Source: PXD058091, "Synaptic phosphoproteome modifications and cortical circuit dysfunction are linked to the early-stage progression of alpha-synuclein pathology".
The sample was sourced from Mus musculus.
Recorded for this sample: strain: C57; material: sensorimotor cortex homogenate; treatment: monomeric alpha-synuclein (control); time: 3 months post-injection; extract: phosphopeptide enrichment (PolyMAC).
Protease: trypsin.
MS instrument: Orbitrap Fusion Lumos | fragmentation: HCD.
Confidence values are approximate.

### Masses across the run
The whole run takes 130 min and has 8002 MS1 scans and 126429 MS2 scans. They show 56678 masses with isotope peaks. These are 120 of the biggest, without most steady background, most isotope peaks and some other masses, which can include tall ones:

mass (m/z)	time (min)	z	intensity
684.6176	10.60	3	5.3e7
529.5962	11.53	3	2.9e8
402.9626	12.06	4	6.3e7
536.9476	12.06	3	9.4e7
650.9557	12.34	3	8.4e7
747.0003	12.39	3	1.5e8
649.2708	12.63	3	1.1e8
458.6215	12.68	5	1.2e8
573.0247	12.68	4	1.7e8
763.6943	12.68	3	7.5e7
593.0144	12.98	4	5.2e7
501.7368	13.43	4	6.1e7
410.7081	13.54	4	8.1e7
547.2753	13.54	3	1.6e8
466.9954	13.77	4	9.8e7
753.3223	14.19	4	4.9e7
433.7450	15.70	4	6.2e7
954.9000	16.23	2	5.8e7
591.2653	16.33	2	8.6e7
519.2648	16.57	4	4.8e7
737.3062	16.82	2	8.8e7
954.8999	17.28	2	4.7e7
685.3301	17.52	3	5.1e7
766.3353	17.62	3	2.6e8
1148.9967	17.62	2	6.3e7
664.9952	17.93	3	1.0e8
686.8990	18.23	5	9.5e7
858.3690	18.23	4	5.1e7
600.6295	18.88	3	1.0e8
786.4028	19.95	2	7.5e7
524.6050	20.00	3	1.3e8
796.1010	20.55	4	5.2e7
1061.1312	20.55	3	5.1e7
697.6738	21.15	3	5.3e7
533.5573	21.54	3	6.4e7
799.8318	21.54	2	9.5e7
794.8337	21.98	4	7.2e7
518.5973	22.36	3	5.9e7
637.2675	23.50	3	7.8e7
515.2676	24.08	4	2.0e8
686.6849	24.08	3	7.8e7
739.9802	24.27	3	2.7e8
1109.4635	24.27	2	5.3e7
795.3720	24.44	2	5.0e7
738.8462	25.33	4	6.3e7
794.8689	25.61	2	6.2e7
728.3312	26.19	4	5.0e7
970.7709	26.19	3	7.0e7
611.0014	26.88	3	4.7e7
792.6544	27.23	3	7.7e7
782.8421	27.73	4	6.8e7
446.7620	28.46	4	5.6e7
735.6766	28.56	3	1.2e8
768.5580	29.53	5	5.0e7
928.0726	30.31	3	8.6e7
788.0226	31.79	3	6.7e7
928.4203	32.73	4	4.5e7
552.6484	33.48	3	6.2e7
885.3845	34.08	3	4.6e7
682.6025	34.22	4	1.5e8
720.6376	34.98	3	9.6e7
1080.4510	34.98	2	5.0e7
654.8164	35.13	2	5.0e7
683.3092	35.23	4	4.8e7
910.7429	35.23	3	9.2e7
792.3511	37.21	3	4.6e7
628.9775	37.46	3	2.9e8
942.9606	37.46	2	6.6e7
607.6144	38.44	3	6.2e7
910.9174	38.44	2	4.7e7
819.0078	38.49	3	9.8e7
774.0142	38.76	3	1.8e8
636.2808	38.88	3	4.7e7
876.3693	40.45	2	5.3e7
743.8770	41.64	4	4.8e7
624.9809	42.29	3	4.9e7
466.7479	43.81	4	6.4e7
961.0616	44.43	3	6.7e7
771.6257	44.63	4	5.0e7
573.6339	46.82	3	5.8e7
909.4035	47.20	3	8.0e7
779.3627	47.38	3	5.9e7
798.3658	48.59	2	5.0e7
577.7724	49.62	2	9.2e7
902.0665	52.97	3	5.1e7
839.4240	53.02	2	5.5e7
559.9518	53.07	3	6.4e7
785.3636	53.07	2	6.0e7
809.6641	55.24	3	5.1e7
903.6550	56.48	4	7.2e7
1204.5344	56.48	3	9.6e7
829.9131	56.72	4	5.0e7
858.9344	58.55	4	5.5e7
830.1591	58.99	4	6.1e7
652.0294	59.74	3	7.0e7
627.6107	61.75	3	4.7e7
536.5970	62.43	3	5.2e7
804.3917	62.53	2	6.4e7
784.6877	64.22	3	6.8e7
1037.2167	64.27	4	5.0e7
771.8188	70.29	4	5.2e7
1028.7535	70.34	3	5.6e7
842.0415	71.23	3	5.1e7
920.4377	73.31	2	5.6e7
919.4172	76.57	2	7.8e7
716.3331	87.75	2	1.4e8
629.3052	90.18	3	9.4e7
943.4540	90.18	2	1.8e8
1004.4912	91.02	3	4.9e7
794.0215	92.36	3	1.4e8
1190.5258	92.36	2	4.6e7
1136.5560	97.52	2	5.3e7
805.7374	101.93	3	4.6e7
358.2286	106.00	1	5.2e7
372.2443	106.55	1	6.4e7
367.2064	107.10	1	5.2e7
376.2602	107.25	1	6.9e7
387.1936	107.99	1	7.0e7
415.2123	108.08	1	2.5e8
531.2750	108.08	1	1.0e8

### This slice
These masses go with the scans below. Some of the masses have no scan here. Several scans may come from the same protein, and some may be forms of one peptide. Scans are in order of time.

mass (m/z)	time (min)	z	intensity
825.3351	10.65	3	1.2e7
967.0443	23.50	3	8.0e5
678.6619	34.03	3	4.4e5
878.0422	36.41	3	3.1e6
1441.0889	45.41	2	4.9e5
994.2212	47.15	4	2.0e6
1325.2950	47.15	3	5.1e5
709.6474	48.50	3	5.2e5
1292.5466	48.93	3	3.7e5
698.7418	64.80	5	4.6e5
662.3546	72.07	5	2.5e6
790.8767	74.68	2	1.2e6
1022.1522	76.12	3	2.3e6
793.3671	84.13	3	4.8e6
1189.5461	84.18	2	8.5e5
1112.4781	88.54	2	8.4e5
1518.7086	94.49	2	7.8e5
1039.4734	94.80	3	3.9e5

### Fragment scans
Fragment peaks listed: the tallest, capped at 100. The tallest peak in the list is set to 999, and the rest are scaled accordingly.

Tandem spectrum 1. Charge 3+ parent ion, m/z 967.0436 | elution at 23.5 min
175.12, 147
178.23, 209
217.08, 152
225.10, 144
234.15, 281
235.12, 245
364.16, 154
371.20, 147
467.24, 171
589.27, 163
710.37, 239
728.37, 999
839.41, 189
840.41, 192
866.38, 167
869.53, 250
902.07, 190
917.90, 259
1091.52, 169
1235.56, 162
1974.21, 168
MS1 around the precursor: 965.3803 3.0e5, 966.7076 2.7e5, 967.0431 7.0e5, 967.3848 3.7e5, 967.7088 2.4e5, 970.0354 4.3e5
Fragment ions: 234.15 y2 +SK, 371.20 y3 +H, 728.37 y6 +PPY, 1091.52 y9 +PHE, 217.08 b2 +DT, 710.37 y6-18, 839.41 y7-18, 225.10 internal HS, 235.12 internal PH, 364.16 internal PHE, 840.41 y7-18 isotope
Leading candidate: DTDSTGS(ph)PDRDGMQPS(ph)PHEPPYHSK at M+1 (0.30); else DTDS(ph)TGSPDRDGMQPS(ph)PHEPPYHSK at M+1 (0.10); else DTDST(ph)GSPDRDGMQPS(ph)PHEPPYHSK at M+1 (0.05); else DTDS(ph)TGS(ph)PDRDGMQPSPHEPPYHSK at M+1 (0.05)
Too few site-determining ions to place the modification firmly.

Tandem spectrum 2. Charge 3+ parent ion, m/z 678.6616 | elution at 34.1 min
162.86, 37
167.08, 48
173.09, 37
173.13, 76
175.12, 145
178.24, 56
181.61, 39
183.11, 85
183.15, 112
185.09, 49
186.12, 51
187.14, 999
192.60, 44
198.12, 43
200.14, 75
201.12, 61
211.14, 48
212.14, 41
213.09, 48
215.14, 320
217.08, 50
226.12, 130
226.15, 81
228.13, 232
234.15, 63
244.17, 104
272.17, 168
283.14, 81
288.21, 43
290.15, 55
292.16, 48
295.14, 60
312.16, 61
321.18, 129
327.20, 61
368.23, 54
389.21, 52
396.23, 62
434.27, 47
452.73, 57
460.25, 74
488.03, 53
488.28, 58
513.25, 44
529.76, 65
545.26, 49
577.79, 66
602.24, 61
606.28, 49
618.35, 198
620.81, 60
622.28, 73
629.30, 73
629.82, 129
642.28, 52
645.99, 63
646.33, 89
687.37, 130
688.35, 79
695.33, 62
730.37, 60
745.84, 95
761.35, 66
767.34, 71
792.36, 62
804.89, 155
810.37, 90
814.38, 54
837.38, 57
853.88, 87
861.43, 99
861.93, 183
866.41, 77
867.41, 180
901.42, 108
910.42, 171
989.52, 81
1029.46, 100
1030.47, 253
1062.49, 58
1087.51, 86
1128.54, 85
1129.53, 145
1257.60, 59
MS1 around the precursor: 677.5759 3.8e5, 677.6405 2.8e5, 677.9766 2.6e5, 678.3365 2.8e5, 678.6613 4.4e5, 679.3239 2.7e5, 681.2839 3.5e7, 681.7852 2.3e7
Fragment ions: 234.15 y2 +SK, 321.18 y3 +S, 434.27 y4 +L, 618.35 y6 +PS, 1087.51 y10, 745.84 y14^2, 810.37 y15^2 +E, 853.88 y16^2 +S, 910.42 y17^2 +L, 215.14 b2 +TL, 687.37 y7-98, 989.52 y10-98, 646.33 y13-98^2, 804.89 y16-98^2, 861.43 y17-98^2, 901.42 y17-18^2, 187.14 a2, 861.93 y17-98^2 isotope
Leading candidate: TLLSETSSQSSKS(ph)PSLSSK (0.85); else TLLSETSSQSS(ph)KSPSLSSK (0.05)
Too few site-determining ions to place the modification firmly.
Apparently also in the isolation window: INVYYNEAAGNK/2 at m/z 678.34, with 228.13 b2, 327.20 b3, 460.25 y5, 866.41 y8, 1029.46 y9

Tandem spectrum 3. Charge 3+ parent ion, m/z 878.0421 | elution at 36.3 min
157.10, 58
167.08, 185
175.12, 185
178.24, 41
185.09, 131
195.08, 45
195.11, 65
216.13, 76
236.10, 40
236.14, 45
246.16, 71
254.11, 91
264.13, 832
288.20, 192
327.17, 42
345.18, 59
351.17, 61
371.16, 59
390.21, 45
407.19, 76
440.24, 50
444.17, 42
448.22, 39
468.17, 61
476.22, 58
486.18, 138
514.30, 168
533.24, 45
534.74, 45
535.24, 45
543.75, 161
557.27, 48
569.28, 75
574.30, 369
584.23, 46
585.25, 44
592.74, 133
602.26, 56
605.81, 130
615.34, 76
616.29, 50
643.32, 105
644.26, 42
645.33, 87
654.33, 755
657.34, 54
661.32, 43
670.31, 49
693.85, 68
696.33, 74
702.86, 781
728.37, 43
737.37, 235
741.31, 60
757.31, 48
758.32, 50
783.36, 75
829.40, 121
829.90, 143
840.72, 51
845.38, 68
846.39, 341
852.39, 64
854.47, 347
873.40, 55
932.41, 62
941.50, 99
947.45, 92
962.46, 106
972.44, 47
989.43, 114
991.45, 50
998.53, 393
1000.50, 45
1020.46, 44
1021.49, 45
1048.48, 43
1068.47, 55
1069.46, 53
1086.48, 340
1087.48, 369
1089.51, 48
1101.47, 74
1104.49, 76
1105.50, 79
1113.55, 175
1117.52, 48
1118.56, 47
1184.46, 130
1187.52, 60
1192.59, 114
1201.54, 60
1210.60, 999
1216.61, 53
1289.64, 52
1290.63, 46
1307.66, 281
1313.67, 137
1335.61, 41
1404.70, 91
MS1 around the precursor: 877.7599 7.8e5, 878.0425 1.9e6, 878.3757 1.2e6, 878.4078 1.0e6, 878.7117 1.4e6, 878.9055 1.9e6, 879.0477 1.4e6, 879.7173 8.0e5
Fragment ions: 175.12 y1 +R, 390.21 y3 +SQ, 574.30 y5 +PS, 661.32 y6 +S, 1184.46 y11, 592.74 y11^2, 216.13 b2 +SK, 345.18 b3 +E, 616.29 b6 +PSS, 1101.47 b11, 557.27 y5-17, 643.32 y6-18, 932.41 y9-98, 989.43 y10-98, 1086.48 y11-98, 543.75 y11-98^2, 584.23 y11-17^2, 1187.52 y12-98, 327.17 b3-18, 845.38 prec-98^3, 1087.48 y11-98 isotope
Leading candidate: SKEPSSPGTDDVFTPGS(ph)SDSPSSQR (0.45); else SKEPSSPGTDDVFTPGSSDS(ph)PSSQR (0.30); else SKEPSSPGTDDVFTPGSS(ph)DSPSSQR (0.25)
Too few site-determining ions to place the modification firmly.

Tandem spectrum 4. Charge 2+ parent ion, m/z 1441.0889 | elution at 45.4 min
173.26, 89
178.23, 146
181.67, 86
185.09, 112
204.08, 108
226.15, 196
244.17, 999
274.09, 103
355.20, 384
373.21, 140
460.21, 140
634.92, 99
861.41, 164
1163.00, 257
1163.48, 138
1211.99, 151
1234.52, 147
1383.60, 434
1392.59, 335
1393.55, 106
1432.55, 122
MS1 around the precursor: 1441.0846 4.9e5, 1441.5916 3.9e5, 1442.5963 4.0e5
Fragment ions: 244.17 y2 +PK, 373.21 y3 +E, 861.41 y7, 1234.52 y10 +EED, 460.21 b4, 226.15 y2-18, 355.20 y3-18, 1432.55 prec-17^2
Leading candidate: ETQTPLATHQS(ph)EEDEEDEEMVEPK (0.35); else ETQTPLAT(ph)HQSEEDEEDEEMVEPK (0.15); else ETQT(ph)PLATHQSEEDEEDEEMVEPK (0.05)
Too few site-determining ions to place the modification firmly.

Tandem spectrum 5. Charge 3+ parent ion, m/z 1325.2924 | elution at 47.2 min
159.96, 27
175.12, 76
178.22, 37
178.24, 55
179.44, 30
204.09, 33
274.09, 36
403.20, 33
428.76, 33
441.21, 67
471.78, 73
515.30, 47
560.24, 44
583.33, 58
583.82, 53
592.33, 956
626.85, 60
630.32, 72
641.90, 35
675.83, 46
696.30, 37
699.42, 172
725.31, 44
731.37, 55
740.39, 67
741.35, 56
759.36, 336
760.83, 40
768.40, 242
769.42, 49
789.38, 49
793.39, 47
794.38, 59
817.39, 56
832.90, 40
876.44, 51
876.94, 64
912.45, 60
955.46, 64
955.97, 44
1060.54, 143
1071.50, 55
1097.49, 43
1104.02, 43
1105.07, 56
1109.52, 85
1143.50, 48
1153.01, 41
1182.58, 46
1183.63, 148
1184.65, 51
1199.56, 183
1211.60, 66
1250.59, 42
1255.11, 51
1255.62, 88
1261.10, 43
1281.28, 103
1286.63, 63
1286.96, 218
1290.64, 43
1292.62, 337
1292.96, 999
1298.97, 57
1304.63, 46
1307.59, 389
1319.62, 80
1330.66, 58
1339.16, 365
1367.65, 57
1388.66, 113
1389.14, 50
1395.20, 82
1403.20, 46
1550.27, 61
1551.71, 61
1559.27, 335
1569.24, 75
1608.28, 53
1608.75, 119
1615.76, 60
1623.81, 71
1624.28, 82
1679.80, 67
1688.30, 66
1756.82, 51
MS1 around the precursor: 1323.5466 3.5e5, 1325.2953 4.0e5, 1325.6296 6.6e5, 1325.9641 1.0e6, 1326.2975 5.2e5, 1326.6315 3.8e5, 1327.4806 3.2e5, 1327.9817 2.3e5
Fragment ions: 175.12 y1 +R, 699.42 y7, 471.78 y9^2 +SR, 515.30 y10^2 +S, 1183.63 y12 +PG, 592.33 y12^2, 675.83 y13^2 +S(ph), 817.39 y16^2 +GPE, 1109.52 y22^2, 1608.28 y33^2, 630.32 b6, 759.36 b7 +E, 1071.50 b10 +PSQ, 1199.56 b11 +Q, 1367.65 b13 +PA, 1756.82 b18, 583.33 y12-18^2, 583.82 y12-17^2, 626.85 y13-98^2, 1615.76 y16-18, 768.40 y16-98^2, 832.90 y17-98^2, 876.44 y18-98^2, 955.46 y20-98^2, 1060.54 y22-98^2, 1211.60 y26-98^2, 1255.11 y27-98^2, 1290.64 y28-98^2, 1339.16 y29-98^2, 1403.20 y30-98^2, 1559.27 y33-98^2, 1623.81 y34-98^2, 741.35 b7-18, 731.37 a7, 1292.62 prec-98^3, 1319.62 prec-17^3, 441.21 internal PSQQ, 876.94 y18-98^2 isotope, 1255.62 y27-98^2 isotope, 1292.96 prec-98^3 isotope
Leading candidate: KANSTQEPSQQPASSGASPLSASEGPES(ph)PGSSRPSVAGLR (0.85)

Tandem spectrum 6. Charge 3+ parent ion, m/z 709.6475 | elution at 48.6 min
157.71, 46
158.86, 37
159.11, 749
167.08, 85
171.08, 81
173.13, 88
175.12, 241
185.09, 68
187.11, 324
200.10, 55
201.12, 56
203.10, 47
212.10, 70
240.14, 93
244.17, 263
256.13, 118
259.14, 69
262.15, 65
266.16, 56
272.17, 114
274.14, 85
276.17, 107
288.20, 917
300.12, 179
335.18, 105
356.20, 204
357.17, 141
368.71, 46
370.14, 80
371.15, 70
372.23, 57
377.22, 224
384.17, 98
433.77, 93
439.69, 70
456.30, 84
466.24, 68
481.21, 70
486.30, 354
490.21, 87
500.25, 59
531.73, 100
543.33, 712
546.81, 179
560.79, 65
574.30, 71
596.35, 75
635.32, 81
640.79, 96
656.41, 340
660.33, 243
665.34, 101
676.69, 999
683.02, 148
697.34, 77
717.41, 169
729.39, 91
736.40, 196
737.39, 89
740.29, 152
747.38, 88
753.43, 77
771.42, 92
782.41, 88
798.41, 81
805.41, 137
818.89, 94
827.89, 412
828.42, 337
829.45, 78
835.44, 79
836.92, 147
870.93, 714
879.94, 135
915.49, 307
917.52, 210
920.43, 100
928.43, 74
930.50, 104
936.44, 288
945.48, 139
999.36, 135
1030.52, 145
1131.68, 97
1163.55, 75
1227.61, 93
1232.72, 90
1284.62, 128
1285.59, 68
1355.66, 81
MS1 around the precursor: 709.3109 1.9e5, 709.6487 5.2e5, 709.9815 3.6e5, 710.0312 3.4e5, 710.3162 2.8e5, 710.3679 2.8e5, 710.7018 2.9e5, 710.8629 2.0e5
Fragment ions: 175.12 y1 +R, 276.17 y2 +T, 486.30 y4 +PL, 543.33 y5 +G, 656.41 y6 +L, 915.49 y9 +SGD, 1030.52 y10 +D, 187.11 b2 +SV, 274.14 b3 +S, 259.14 y2-17, 372.23 y3-17, 753.43 y7-18, 377.22 y7-18^2, 1227.61 y12-98, 1284.62 y13-98, 1355.66 y14-98, 827.89 y17-98^2, 256.13 b3-18, 357.17 b4-18, 159.11 a2, 300.12 internal PSD
Leading candidate: SVSTPSDAGS(ph)QDSGDLGPLTR (0.80); else SVSTPS(ph)DAGSQDSGDLGPLTR (0.10)
Too few site-determining ions to place the modification firmly.

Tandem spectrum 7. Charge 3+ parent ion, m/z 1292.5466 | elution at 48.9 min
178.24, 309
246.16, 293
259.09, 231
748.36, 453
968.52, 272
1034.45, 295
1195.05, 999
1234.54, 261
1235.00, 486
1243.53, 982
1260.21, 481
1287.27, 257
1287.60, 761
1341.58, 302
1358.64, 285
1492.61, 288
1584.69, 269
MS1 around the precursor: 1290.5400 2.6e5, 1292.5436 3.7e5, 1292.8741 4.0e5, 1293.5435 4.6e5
Fragment ions: 246.16 y2 +AR, 1034.45 y10, 1287.60 y13 +GPV, 1358.64 y14 +A, 748.36 y15^2 +H, 1341.58 y26^2
Leading candidate: DAKPES(ph)PSEGN(deam)GVNSSENQNQEHAGPVEEAAGAMEAR at M+1 (0.40); else DAKPES(ph)PSEGNGVNSSENQNQEHAGPVEEAAGAMEAR at M+2 (0.05)
A deamidated peptide is hard to tell from a heavier isotope of the unmodified one.

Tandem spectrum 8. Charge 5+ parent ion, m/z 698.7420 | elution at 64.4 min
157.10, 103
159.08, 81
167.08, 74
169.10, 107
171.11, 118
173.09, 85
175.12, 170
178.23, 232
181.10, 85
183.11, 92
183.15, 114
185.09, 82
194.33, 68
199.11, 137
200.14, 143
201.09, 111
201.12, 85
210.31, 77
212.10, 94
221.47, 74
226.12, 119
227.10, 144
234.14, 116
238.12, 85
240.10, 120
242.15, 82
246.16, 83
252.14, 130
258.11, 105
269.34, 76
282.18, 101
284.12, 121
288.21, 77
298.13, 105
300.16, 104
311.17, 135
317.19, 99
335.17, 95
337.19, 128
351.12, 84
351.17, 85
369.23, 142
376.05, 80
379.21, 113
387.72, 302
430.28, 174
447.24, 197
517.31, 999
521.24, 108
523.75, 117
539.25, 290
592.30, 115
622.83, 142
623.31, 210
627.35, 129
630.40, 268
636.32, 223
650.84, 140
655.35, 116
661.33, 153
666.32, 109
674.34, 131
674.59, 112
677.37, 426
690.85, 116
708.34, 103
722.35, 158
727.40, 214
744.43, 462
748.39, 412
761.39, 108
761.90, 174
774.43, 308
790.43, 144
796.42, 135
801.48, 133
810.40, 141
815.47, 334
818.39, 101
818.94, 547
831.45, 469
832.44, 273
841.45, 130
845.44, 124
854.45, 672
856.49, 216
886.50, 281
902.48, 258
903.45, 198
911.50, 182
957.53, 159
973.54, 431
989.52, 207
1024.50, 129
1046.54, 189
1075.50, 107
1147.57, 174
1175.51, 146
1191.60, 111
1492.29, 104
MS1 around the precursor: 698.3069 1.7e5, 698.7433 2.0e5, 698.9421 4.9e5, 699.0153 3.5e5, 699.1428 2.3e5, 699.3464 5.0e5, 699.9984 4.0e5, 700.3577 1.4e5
Fragment ions: 175.12 y1 +R, 677.37 y7, 774.43 y8 +P, 387.72 y8^2, 831.45 y9 +G, 902.48 y10 +A, 989.52 y11 +S, 1046.54 y12 +G, 1147.57 y13 +T, 622.83 y14^2 +P, 748.39 y17^2 +PPG, 258.11 b2 +EQ, 1175.51 b11, 379.21 y8-17^2, 690.85 y16-18^2, 240.10 b2-18, 226.12 internal AGP, 252.14 internal PPG, 282.18 internal IPA, 284.12 internal PAD, 337.19 internal PPAA, 539.25 internal PPAASD
Leading candidate: EQVVT(ph)PPAASDIPADSPAPAPPGPTGSAGPPGPPGPR (0.65); else EQVVTPPAASDIPADS(ph)PAPAPPGPTGSAGPPGPPGPR (0.20); else EQVVTPPAAS(ph)DIPADSPAPAPPGPTGSAGPPGPPGPR (0.05)
Too few site-determining ions to place the modification firmly.

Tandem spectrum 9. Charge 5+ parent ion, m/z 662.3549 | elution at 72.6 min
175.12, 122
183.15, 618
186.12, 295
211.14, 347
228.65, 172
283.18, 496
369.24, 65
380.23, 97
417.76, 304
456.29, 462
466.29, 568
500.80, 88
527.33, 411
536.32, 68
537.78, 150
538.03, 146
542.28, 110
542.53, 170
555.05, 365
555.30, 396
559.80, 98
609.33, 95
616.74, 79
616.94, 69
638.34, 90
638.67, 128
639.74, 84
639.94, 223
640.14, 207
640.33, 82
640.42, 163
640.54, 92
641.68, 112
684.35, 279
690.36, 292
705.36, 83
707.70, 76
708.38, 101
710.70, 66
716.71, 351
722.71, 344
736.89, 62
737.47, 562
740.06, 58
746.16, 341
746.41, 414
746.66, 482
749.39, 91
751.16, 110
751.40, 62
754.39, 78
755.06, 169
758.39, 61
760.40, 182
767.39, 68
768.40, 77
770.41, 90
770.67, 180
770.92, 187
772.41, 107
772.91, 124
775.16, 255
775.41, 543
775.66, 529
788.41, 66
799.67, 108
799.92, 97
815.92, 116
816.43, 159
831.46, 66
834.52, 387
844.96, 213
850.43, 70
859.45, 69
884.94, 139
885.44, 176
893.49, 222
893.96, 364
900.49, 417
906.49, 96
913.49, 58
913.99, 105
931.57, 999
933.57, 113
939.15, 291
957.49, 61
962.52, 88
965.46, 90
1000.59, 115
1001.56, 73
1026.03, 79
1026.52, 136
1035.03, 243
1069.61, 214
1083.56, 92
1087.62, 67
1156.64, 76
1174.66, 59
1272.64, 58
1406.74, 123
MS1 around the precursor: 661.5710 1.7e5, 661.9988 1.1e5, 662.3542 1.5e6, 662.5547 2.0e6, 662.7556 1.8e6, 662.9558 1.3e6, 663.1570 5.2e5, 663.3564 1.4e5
Fragment ions: 175.12 y1 +R, 456.29 y4 +PLA, 228.65 y4^2, 527.33 y5 +A, 640.42 y6 +I, 737.47 y7 +P, 369.24 y7^2, 834.52 y8 +P, 417.76 y8^2, 931.57 y9 +P, 466.29 y9^2, 1272.64 y12 +SSS(ph), 705.36 y13^2 +H, 939.15 y27^3, 639.74 y31^5, 211.14 b2 +LP, 844.96 b17^2, 893.49 b18^2 +P, 708.38 b21^3 +IHS, 1000.59 y10-98, 500.80 y10-98^2, 1087.62 y11-98, 1174.66 y12-98, 850.43 y16-17^2, 900.49 b10-18, 183.15 a2, 283.18 internal PGK, 380.23 internal PPGK, 536.32 internal PGKPGV, 639.94 y31^5 isotope, 640.14 y31^5 2nd isotope
Leading candidate: LPPGKPGVGDVSRPFSPPIHSSS(ph)PPPIAPLAR (0.80)

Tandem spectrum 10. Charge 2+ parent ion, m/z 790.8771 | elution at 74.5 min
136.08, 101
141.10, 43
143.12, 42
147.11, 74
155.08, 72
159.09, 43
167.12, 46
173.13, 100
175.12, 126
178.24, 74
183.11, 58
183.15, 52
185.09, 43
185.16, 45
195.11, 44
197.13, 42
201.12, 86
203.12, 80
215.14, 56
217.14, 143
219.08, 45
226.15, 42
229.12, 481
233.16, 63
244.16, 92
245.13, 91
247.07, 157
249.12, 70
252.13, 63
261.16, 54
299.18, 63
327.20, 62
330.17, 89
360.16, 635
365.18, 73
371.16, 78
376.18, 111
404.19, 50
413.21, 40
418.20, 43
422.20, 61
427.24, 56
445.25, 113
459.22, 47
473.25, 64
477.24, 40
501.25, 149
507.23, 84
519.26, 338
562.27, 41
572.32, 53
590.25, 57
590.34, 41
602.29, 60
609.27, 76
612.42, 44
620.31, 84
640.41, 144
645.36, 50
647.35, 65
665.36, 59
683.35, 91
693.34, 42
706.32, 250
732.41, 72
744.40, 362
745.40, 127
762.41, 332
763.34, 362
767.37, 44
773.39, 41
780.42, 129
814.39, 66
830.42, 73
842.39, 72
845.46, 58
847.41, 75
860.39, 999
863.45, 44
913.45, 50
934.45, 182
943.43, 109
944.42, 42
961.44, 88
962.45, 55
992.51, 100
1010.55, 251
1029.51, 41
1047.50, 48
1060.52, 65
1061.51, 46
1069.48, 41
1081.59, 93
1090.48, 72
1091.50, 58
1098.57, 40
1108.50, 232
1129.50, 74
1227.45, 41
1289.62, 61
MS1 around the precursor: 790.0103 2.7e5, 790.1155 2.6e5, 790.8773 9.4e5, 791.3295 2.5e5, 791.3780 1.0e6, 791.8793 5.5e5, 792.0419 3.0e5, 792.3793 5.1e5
Fragment ions: 147.11 y1 +K, 244.16 y2 +P, 609.27 y5 +PST(ph), 706.32 y6 +P, 763.34 y7 +G, 860.39 y8 +P, 961.44 y9 +T, 1108.50 y10 +F, 229.12 b2 +ID, 360.16 b3 +M, 473.25 b4 +I, 620.31 b5 +F, 226.15 y2-18, 327.20 y3-98, 665.36 y7-98, 762.41 y8-98, 842.39 y8-18, 863.45 y9-98, 943.43 y9-18, 944.42 y9-17, 1090.48 y10-18, 602.29 b5-18, 201.12 a2, 445.25 a4, 155.08 internal PG, 167.12 internal PP-28, 185.09 internal PS, 195.11 internal PP, 217.14 internal MI-28, 219.08 internal DM-28, 233.16 internal IF-28, 245.13 internal MI, 247.07 internal DM, 249.12 internal FT, 252.13 internal PGP, 261.16 internal IF, 507.23 internal DMIF
Leading candidate: IDMIFTPGPPST(ph)PK (0.90); else IDMIFTPGPPS(ph)TPK (0.05)
Too few site-determining ions to place the modification firmly.

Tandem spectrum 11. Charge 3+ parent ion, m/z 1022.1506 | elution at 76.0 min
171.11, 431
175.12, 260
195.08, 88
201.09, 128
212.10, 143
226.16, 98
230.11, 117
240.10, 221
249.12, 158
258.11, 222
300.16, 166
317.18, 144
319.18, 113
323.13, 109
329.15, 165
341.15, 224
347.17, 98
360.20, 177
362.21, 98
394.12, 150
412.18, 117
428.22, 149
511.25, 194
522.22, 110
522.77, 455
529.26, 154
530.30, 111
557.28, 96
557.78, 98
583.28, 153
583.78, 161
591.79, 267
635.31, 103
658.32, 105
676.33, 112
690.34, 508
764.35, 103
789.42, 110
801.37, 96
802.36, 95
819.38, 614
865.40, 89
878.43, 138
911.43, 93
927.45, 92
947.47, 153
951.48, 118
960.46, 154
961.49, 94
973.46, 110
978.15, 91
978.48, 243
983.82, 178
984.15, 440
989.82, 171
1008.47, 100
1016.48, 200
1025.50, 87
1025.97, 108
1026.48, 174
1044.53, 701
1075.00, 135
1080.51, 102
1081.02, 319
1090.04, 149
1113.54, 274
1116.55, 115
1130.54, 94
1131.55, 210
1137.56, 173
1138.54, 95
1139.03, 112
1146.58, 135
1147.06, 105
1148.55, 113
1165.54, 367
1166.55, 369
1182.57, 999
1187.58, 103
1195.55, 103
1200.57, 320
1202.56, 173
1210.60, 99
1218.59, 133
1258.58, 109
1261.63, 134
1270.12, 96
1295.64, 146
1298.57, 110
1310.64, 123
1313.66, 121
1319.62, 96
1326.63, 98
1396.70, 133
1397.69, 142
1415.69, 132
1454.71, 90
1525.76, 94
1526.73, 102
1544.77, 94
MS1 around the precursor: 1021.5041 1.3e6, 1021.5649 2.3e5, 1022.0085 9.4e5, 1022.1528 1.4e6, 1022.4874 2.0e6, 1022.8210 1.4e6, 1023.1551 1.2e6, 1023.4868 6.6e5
Fragment ions: 175.12 y1 +R, 360.20 y3 +GQ, 530.30 y5 +GL, 690.34 y6 +C(cam), 819.38 y7 +E, 947.47 y8 +K, 1044.53 y9 +P, 522.77 y9^2, 1298.57 y11 +SS(ph), 171.11 b2 +VA, 300.16 b3 +E, 428.22 b4 +Q, 529.26 b5 +T, 676.33 b6 +F, 789.42 b7 +I, 1310.64 b11, 927.45 b16^2, 801.37 y7-18, 802.36 y7-17, 1113.54 y10-98, 557.28 y10-98^2, 1200.57 y11-98, 1313.66 y12-98, 1025.50 y18-98^2, 1270.12 y22-98^2, 511.25 b5-18, 658.32 b6-18, 1130.54 b10-17, 1016.48 prec-17^3, 329.15 internal AEQ, 362.21 internal TFI, 394.12 internal DDY, 522.22 internal KDDY, 557.78 y10-98^2 isotope
Leading candidate: VAEQTFIKDDYLETLSS(ph)PKEC(cam)GLGQR (0.95)

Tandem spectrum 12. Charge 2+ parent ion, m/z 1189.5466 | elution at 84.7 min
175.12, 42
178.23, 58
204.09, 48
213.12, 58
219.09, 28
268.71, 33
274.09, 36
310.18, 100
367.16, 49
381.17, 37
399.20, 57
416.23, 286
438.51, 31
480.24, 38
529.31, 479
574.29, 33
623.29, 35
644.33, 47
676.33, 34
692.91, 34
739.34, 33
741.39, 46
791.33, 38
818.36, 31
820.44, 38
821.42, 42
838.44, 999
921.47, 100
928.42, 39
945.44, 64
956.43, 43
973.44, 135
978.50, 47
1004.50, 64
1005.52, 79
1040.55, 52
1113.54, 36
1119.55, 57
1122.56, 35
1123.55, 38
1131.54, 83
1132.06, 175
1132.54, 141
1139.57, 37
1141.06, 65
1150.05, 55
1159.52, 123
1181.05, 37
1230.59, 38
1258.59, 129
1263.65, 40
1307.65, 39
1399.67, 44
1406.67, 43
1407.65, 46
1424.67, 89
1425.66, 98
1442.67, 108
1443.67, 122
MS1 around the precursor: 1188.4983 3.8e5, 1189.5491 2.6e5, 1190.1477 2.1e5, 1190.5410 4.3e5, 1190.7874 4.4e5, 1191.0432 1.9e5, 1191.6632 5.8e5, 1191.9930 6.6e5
Fragment ions: 175.12 y1 +R, 416.23 y4 +PGS, 529.31 y5 +I, 644.33 y6 +D, 741.39 y7 +P, 838.44 y8 +P, 973.44 b10, 1159.52 b11 +W, 1258.59 b12 +V, 399.20 y4-17, 821.42 y8-17, 921.47 y9-98, 818.36 b9-18, 1442.67 b14-98, 945.44 a10, 1230.59 a12, 381.17 internal GHW, 480.24 internal GHWV, 1443.67 b14-98 isotope
Leading candidate: SFGSGTELGHWVTT(ph)PPDIPGSR (0.85)

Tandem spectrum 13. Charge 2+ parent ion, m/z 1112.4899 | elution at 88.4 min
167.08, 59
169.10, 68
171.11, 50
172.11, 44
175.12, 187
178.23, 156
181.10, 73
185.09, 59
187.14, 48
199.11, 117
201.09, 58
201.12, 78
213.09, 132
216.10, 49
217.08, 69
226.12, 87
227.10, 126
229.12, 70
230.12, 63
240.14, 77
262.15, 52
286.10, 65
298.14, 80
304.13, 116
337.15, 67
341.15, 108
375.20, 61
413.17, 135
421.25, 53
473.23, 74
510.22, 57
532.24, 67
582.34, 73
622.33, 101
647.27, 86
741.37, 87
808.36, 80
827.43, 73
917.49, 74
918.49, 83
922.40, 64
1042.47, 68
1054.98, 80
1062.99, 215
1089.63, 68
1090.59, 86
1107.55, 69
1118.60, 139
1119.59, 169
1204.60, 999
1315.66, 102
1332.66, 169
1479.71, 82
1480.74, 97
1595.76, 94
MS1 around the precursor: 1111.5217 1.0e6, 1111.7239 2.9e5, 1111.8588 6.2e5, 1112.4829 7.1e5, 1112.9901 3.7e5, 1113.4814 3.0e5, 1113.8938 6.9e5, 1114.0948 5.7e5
Fragment ions: 175.12 y1 +R, 421.25 y3 +VF, 622.33 y6 +SGG, 1107.55 y10, 1204.60 y11 +P, 1332.66 y12 +Q, 1479.71 y13 +F, 304.13 b3-98, 532.24 b5-98, 647.27 b6-98, 922.40 b8-98, 341.15 internal PEN
Leading candidate: AYS(ph)VEDFQPENLESGGVFR (0.99)

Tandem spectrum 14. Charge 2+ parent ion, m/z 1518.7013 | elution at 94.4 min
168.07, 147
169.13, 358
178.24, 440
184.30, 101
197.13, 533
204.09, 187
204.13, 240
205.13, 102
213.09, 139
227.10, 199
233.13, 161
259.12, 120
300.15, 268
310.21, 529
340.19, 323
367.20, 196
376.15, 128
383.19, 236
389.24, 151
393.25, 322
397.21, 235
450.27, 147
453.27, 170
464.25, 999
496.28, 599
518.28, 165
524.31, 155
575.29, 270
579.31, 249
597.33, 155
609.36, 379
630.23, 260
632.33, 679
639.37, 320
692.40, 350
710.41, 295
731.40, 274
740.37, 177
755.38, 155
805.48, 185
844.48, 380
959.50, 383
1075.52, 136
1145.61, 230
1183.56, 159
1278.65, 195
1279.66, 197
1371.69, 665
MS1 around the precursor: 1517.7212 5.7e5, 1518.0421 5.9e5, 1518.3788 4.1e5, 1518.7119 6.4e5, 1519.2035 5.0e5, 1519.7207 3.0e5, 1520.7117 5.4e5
Fragment ions: 389.24 y3 +ELK, 518.28 y4 +E, 632.33 y5 +N, 731.40 y6 +V, 844.48 y7 +L, 959.50 y8 +D, 1145.61 y10 +SV, 1371.69 y12 +PE, 300.15 b3 +ADL, 397.21 b4 +P, 496.28 b5 +V, 609.36 b6 +I, 710.41 b7 +T, 692.40 b7-18, 805.48 b8-18, 310.21 internal LPV, 639.37 internal PVITID
Leading candidate: ADLPVITIDPAS(ph)PQS(ph)PESVDLVNEELK (0.90)

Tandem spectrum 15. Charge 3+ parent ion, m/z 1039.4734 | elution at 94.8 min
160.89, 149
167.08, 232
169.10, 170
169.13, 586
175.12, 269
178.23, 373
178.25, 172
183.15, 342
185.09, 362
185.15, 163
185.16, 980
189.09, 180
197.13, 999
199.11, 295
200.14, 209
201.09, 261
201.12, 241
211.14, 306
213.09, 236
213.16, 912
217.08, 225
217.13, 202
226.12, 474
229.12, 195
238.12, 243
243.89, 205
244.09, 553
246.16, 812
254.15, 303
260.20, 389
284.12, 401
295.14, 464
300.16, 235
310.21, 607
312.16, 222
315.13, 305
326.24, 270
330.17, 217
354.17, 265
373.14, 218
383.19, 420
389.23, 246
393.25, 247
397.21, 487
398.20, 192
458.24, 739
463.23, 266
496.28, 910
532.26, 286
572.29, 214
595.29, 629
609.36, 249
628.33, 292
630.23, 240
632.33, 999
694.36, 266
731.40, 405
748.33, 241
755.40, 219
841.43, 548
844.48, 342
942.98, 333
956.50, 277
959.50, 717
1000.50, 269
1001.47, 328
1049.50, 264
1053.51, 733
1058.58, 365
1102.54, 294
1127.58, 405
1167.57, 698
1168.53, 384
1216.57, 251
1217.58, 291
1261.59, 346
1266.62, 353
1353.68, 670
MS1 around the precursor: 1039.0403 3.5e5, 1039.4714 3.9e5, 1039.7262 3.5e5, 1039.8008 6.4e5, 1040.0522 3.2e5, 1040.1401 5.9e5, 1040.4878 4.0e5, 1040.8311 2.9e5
Relative to scan 14, this peptide measures about 80.01 Da heavier. Recurring here: that scan's b3, b4, b5, b6, y5, y6, y7 and y8.
Fragment ions: 260.20 y2 +LK, 632.33 y5 +NEE, 731.40 y6 +V, 844.48 y7 +L, 959.50 y8 +D, 1058.58 y9 +V, 300.16 b3 +ADL, 397.21 b4 +P, 496.28 b5 +V, 609.36 b6 +I, 1353.68 y12-98, 284.12 internal DPA, 310.21 internal LPV, 312.16 internal TID-18, 330.17 internal TID, 373.14 internal NEE
Leading candidate: ADLPVITIDPAS(ph)PQS(ph)PES(ph)VDLVNEELK (0.60); else ADLPVIT(ph)IDPASPQS(ph)PES(ph)VDLVNEELK (0.15); else ADLPVIT(ph)IDPAS(ph)PQSPES(ph)VDLVNEELK (0.10); else ADLPVIT(ph)IDPAS(ph)PQS(ph)PESVDLVNEELK (0.10)
Too few site-determining ions to place the modification firmly.

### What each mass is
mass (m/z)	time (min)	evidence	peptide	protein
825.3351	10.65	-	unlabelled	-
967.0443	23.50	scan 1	DTDSTGS(ph)PDRDGMQPS(ph)PHEPPYHSK at M+1 (only a guess)	Sgip1, if the peptide is right
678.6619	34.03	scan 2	TLLSETSSQSSKS(ph)PSLSSK (site uncertain)	Usp24
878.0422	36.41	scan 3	SKEPSSPGTDDVFTPGS(ph)SDSPSSQR (site uncertain)	Slc9a1
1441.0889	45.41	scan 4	ETQTPLATHQS(ph)EEDEEDEEMVEPK (only a guess)	Dync1i1, if the peptide is right
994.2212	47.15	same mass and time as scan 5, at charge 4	KANSTQEPSQQPASSGASPLSASEGPES(ph)PGSSRPSVAGLR	Pdlim5
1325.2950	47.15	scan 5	KANSTQEPSQQPASSGASPLSASEGPES(ph)PGSSRPSVAGLR	Pdlim5
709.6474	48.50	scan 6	SVSTPSDAGS(ph)QDSGDLGPLTR (site uncertain)	Dync1i1
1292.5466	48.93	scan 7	DAKPES(ph)PSEGN(deam)GVNSSENQNQEHAGPVEEAAGAMEAR at M+1 (only a guess)	Hecw1, if the peptide is right
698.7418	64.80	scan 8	EQVVT(ph)PPAASDIPADSPAPAPPGPTGSAGPPGPPGPR (site uncertain)	Sgip1
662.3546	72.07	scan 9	LPPGKPGVGDVSRPFSPPIHSSS(ph)PPPIAPLAR (uncertain)	Sgip1, if the peptide is right
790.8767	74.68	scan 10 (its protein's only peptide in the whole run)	IDMIFTPGPPST(ph)PK (site uncertain)	Kcnq3 (rests on one peptide)
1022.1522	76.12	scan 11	VAEQTFIKDDYLETLSS(ph)PKEC(cam)GLGQR	Sgip1
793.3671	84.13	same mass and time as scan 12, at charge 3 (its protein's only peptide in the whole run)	SFGSGTELGHWVTT(ph)PPDIPGSR	Slc25a46 (rests on one peptide)
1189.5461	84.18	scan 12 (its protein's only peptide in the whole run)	SFGSGTELGHWVTT(ph)PPDIPGSR	Slc25a46 (rests on one peptide)
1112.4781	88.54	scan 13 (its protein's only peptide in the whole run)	AYS(ph)VEDFQPENLESGGVFR	Sstr1 (rests on one peptide)
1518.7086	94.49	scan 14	ADLPVITIDPAS(ph)PQS(ph)PESVDLVNEELK	Slc9a1
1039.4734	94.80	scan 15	ADLPVITIDPAS(ph)PQS(ph)PES(ph)VDLVNEELK (site uncertain)	Slc9a1

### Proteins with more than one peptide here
- Scans 3, 14 and 15: 2 peptides of Sodium/hydrogen exchanger 1 (Slc9a1, Q61165). These scans cover residues 716-742 and 771-795 of its 820 residues.
- Scans 8 and 11: 2 peptides of SH3-containing GRB2-like protein 3-interacting protein 1 (Sgip1, Q8VD37). These scans cover residues 331-367 and 382-407 of its 806 residues. Scans 1 and 9 may belong here too.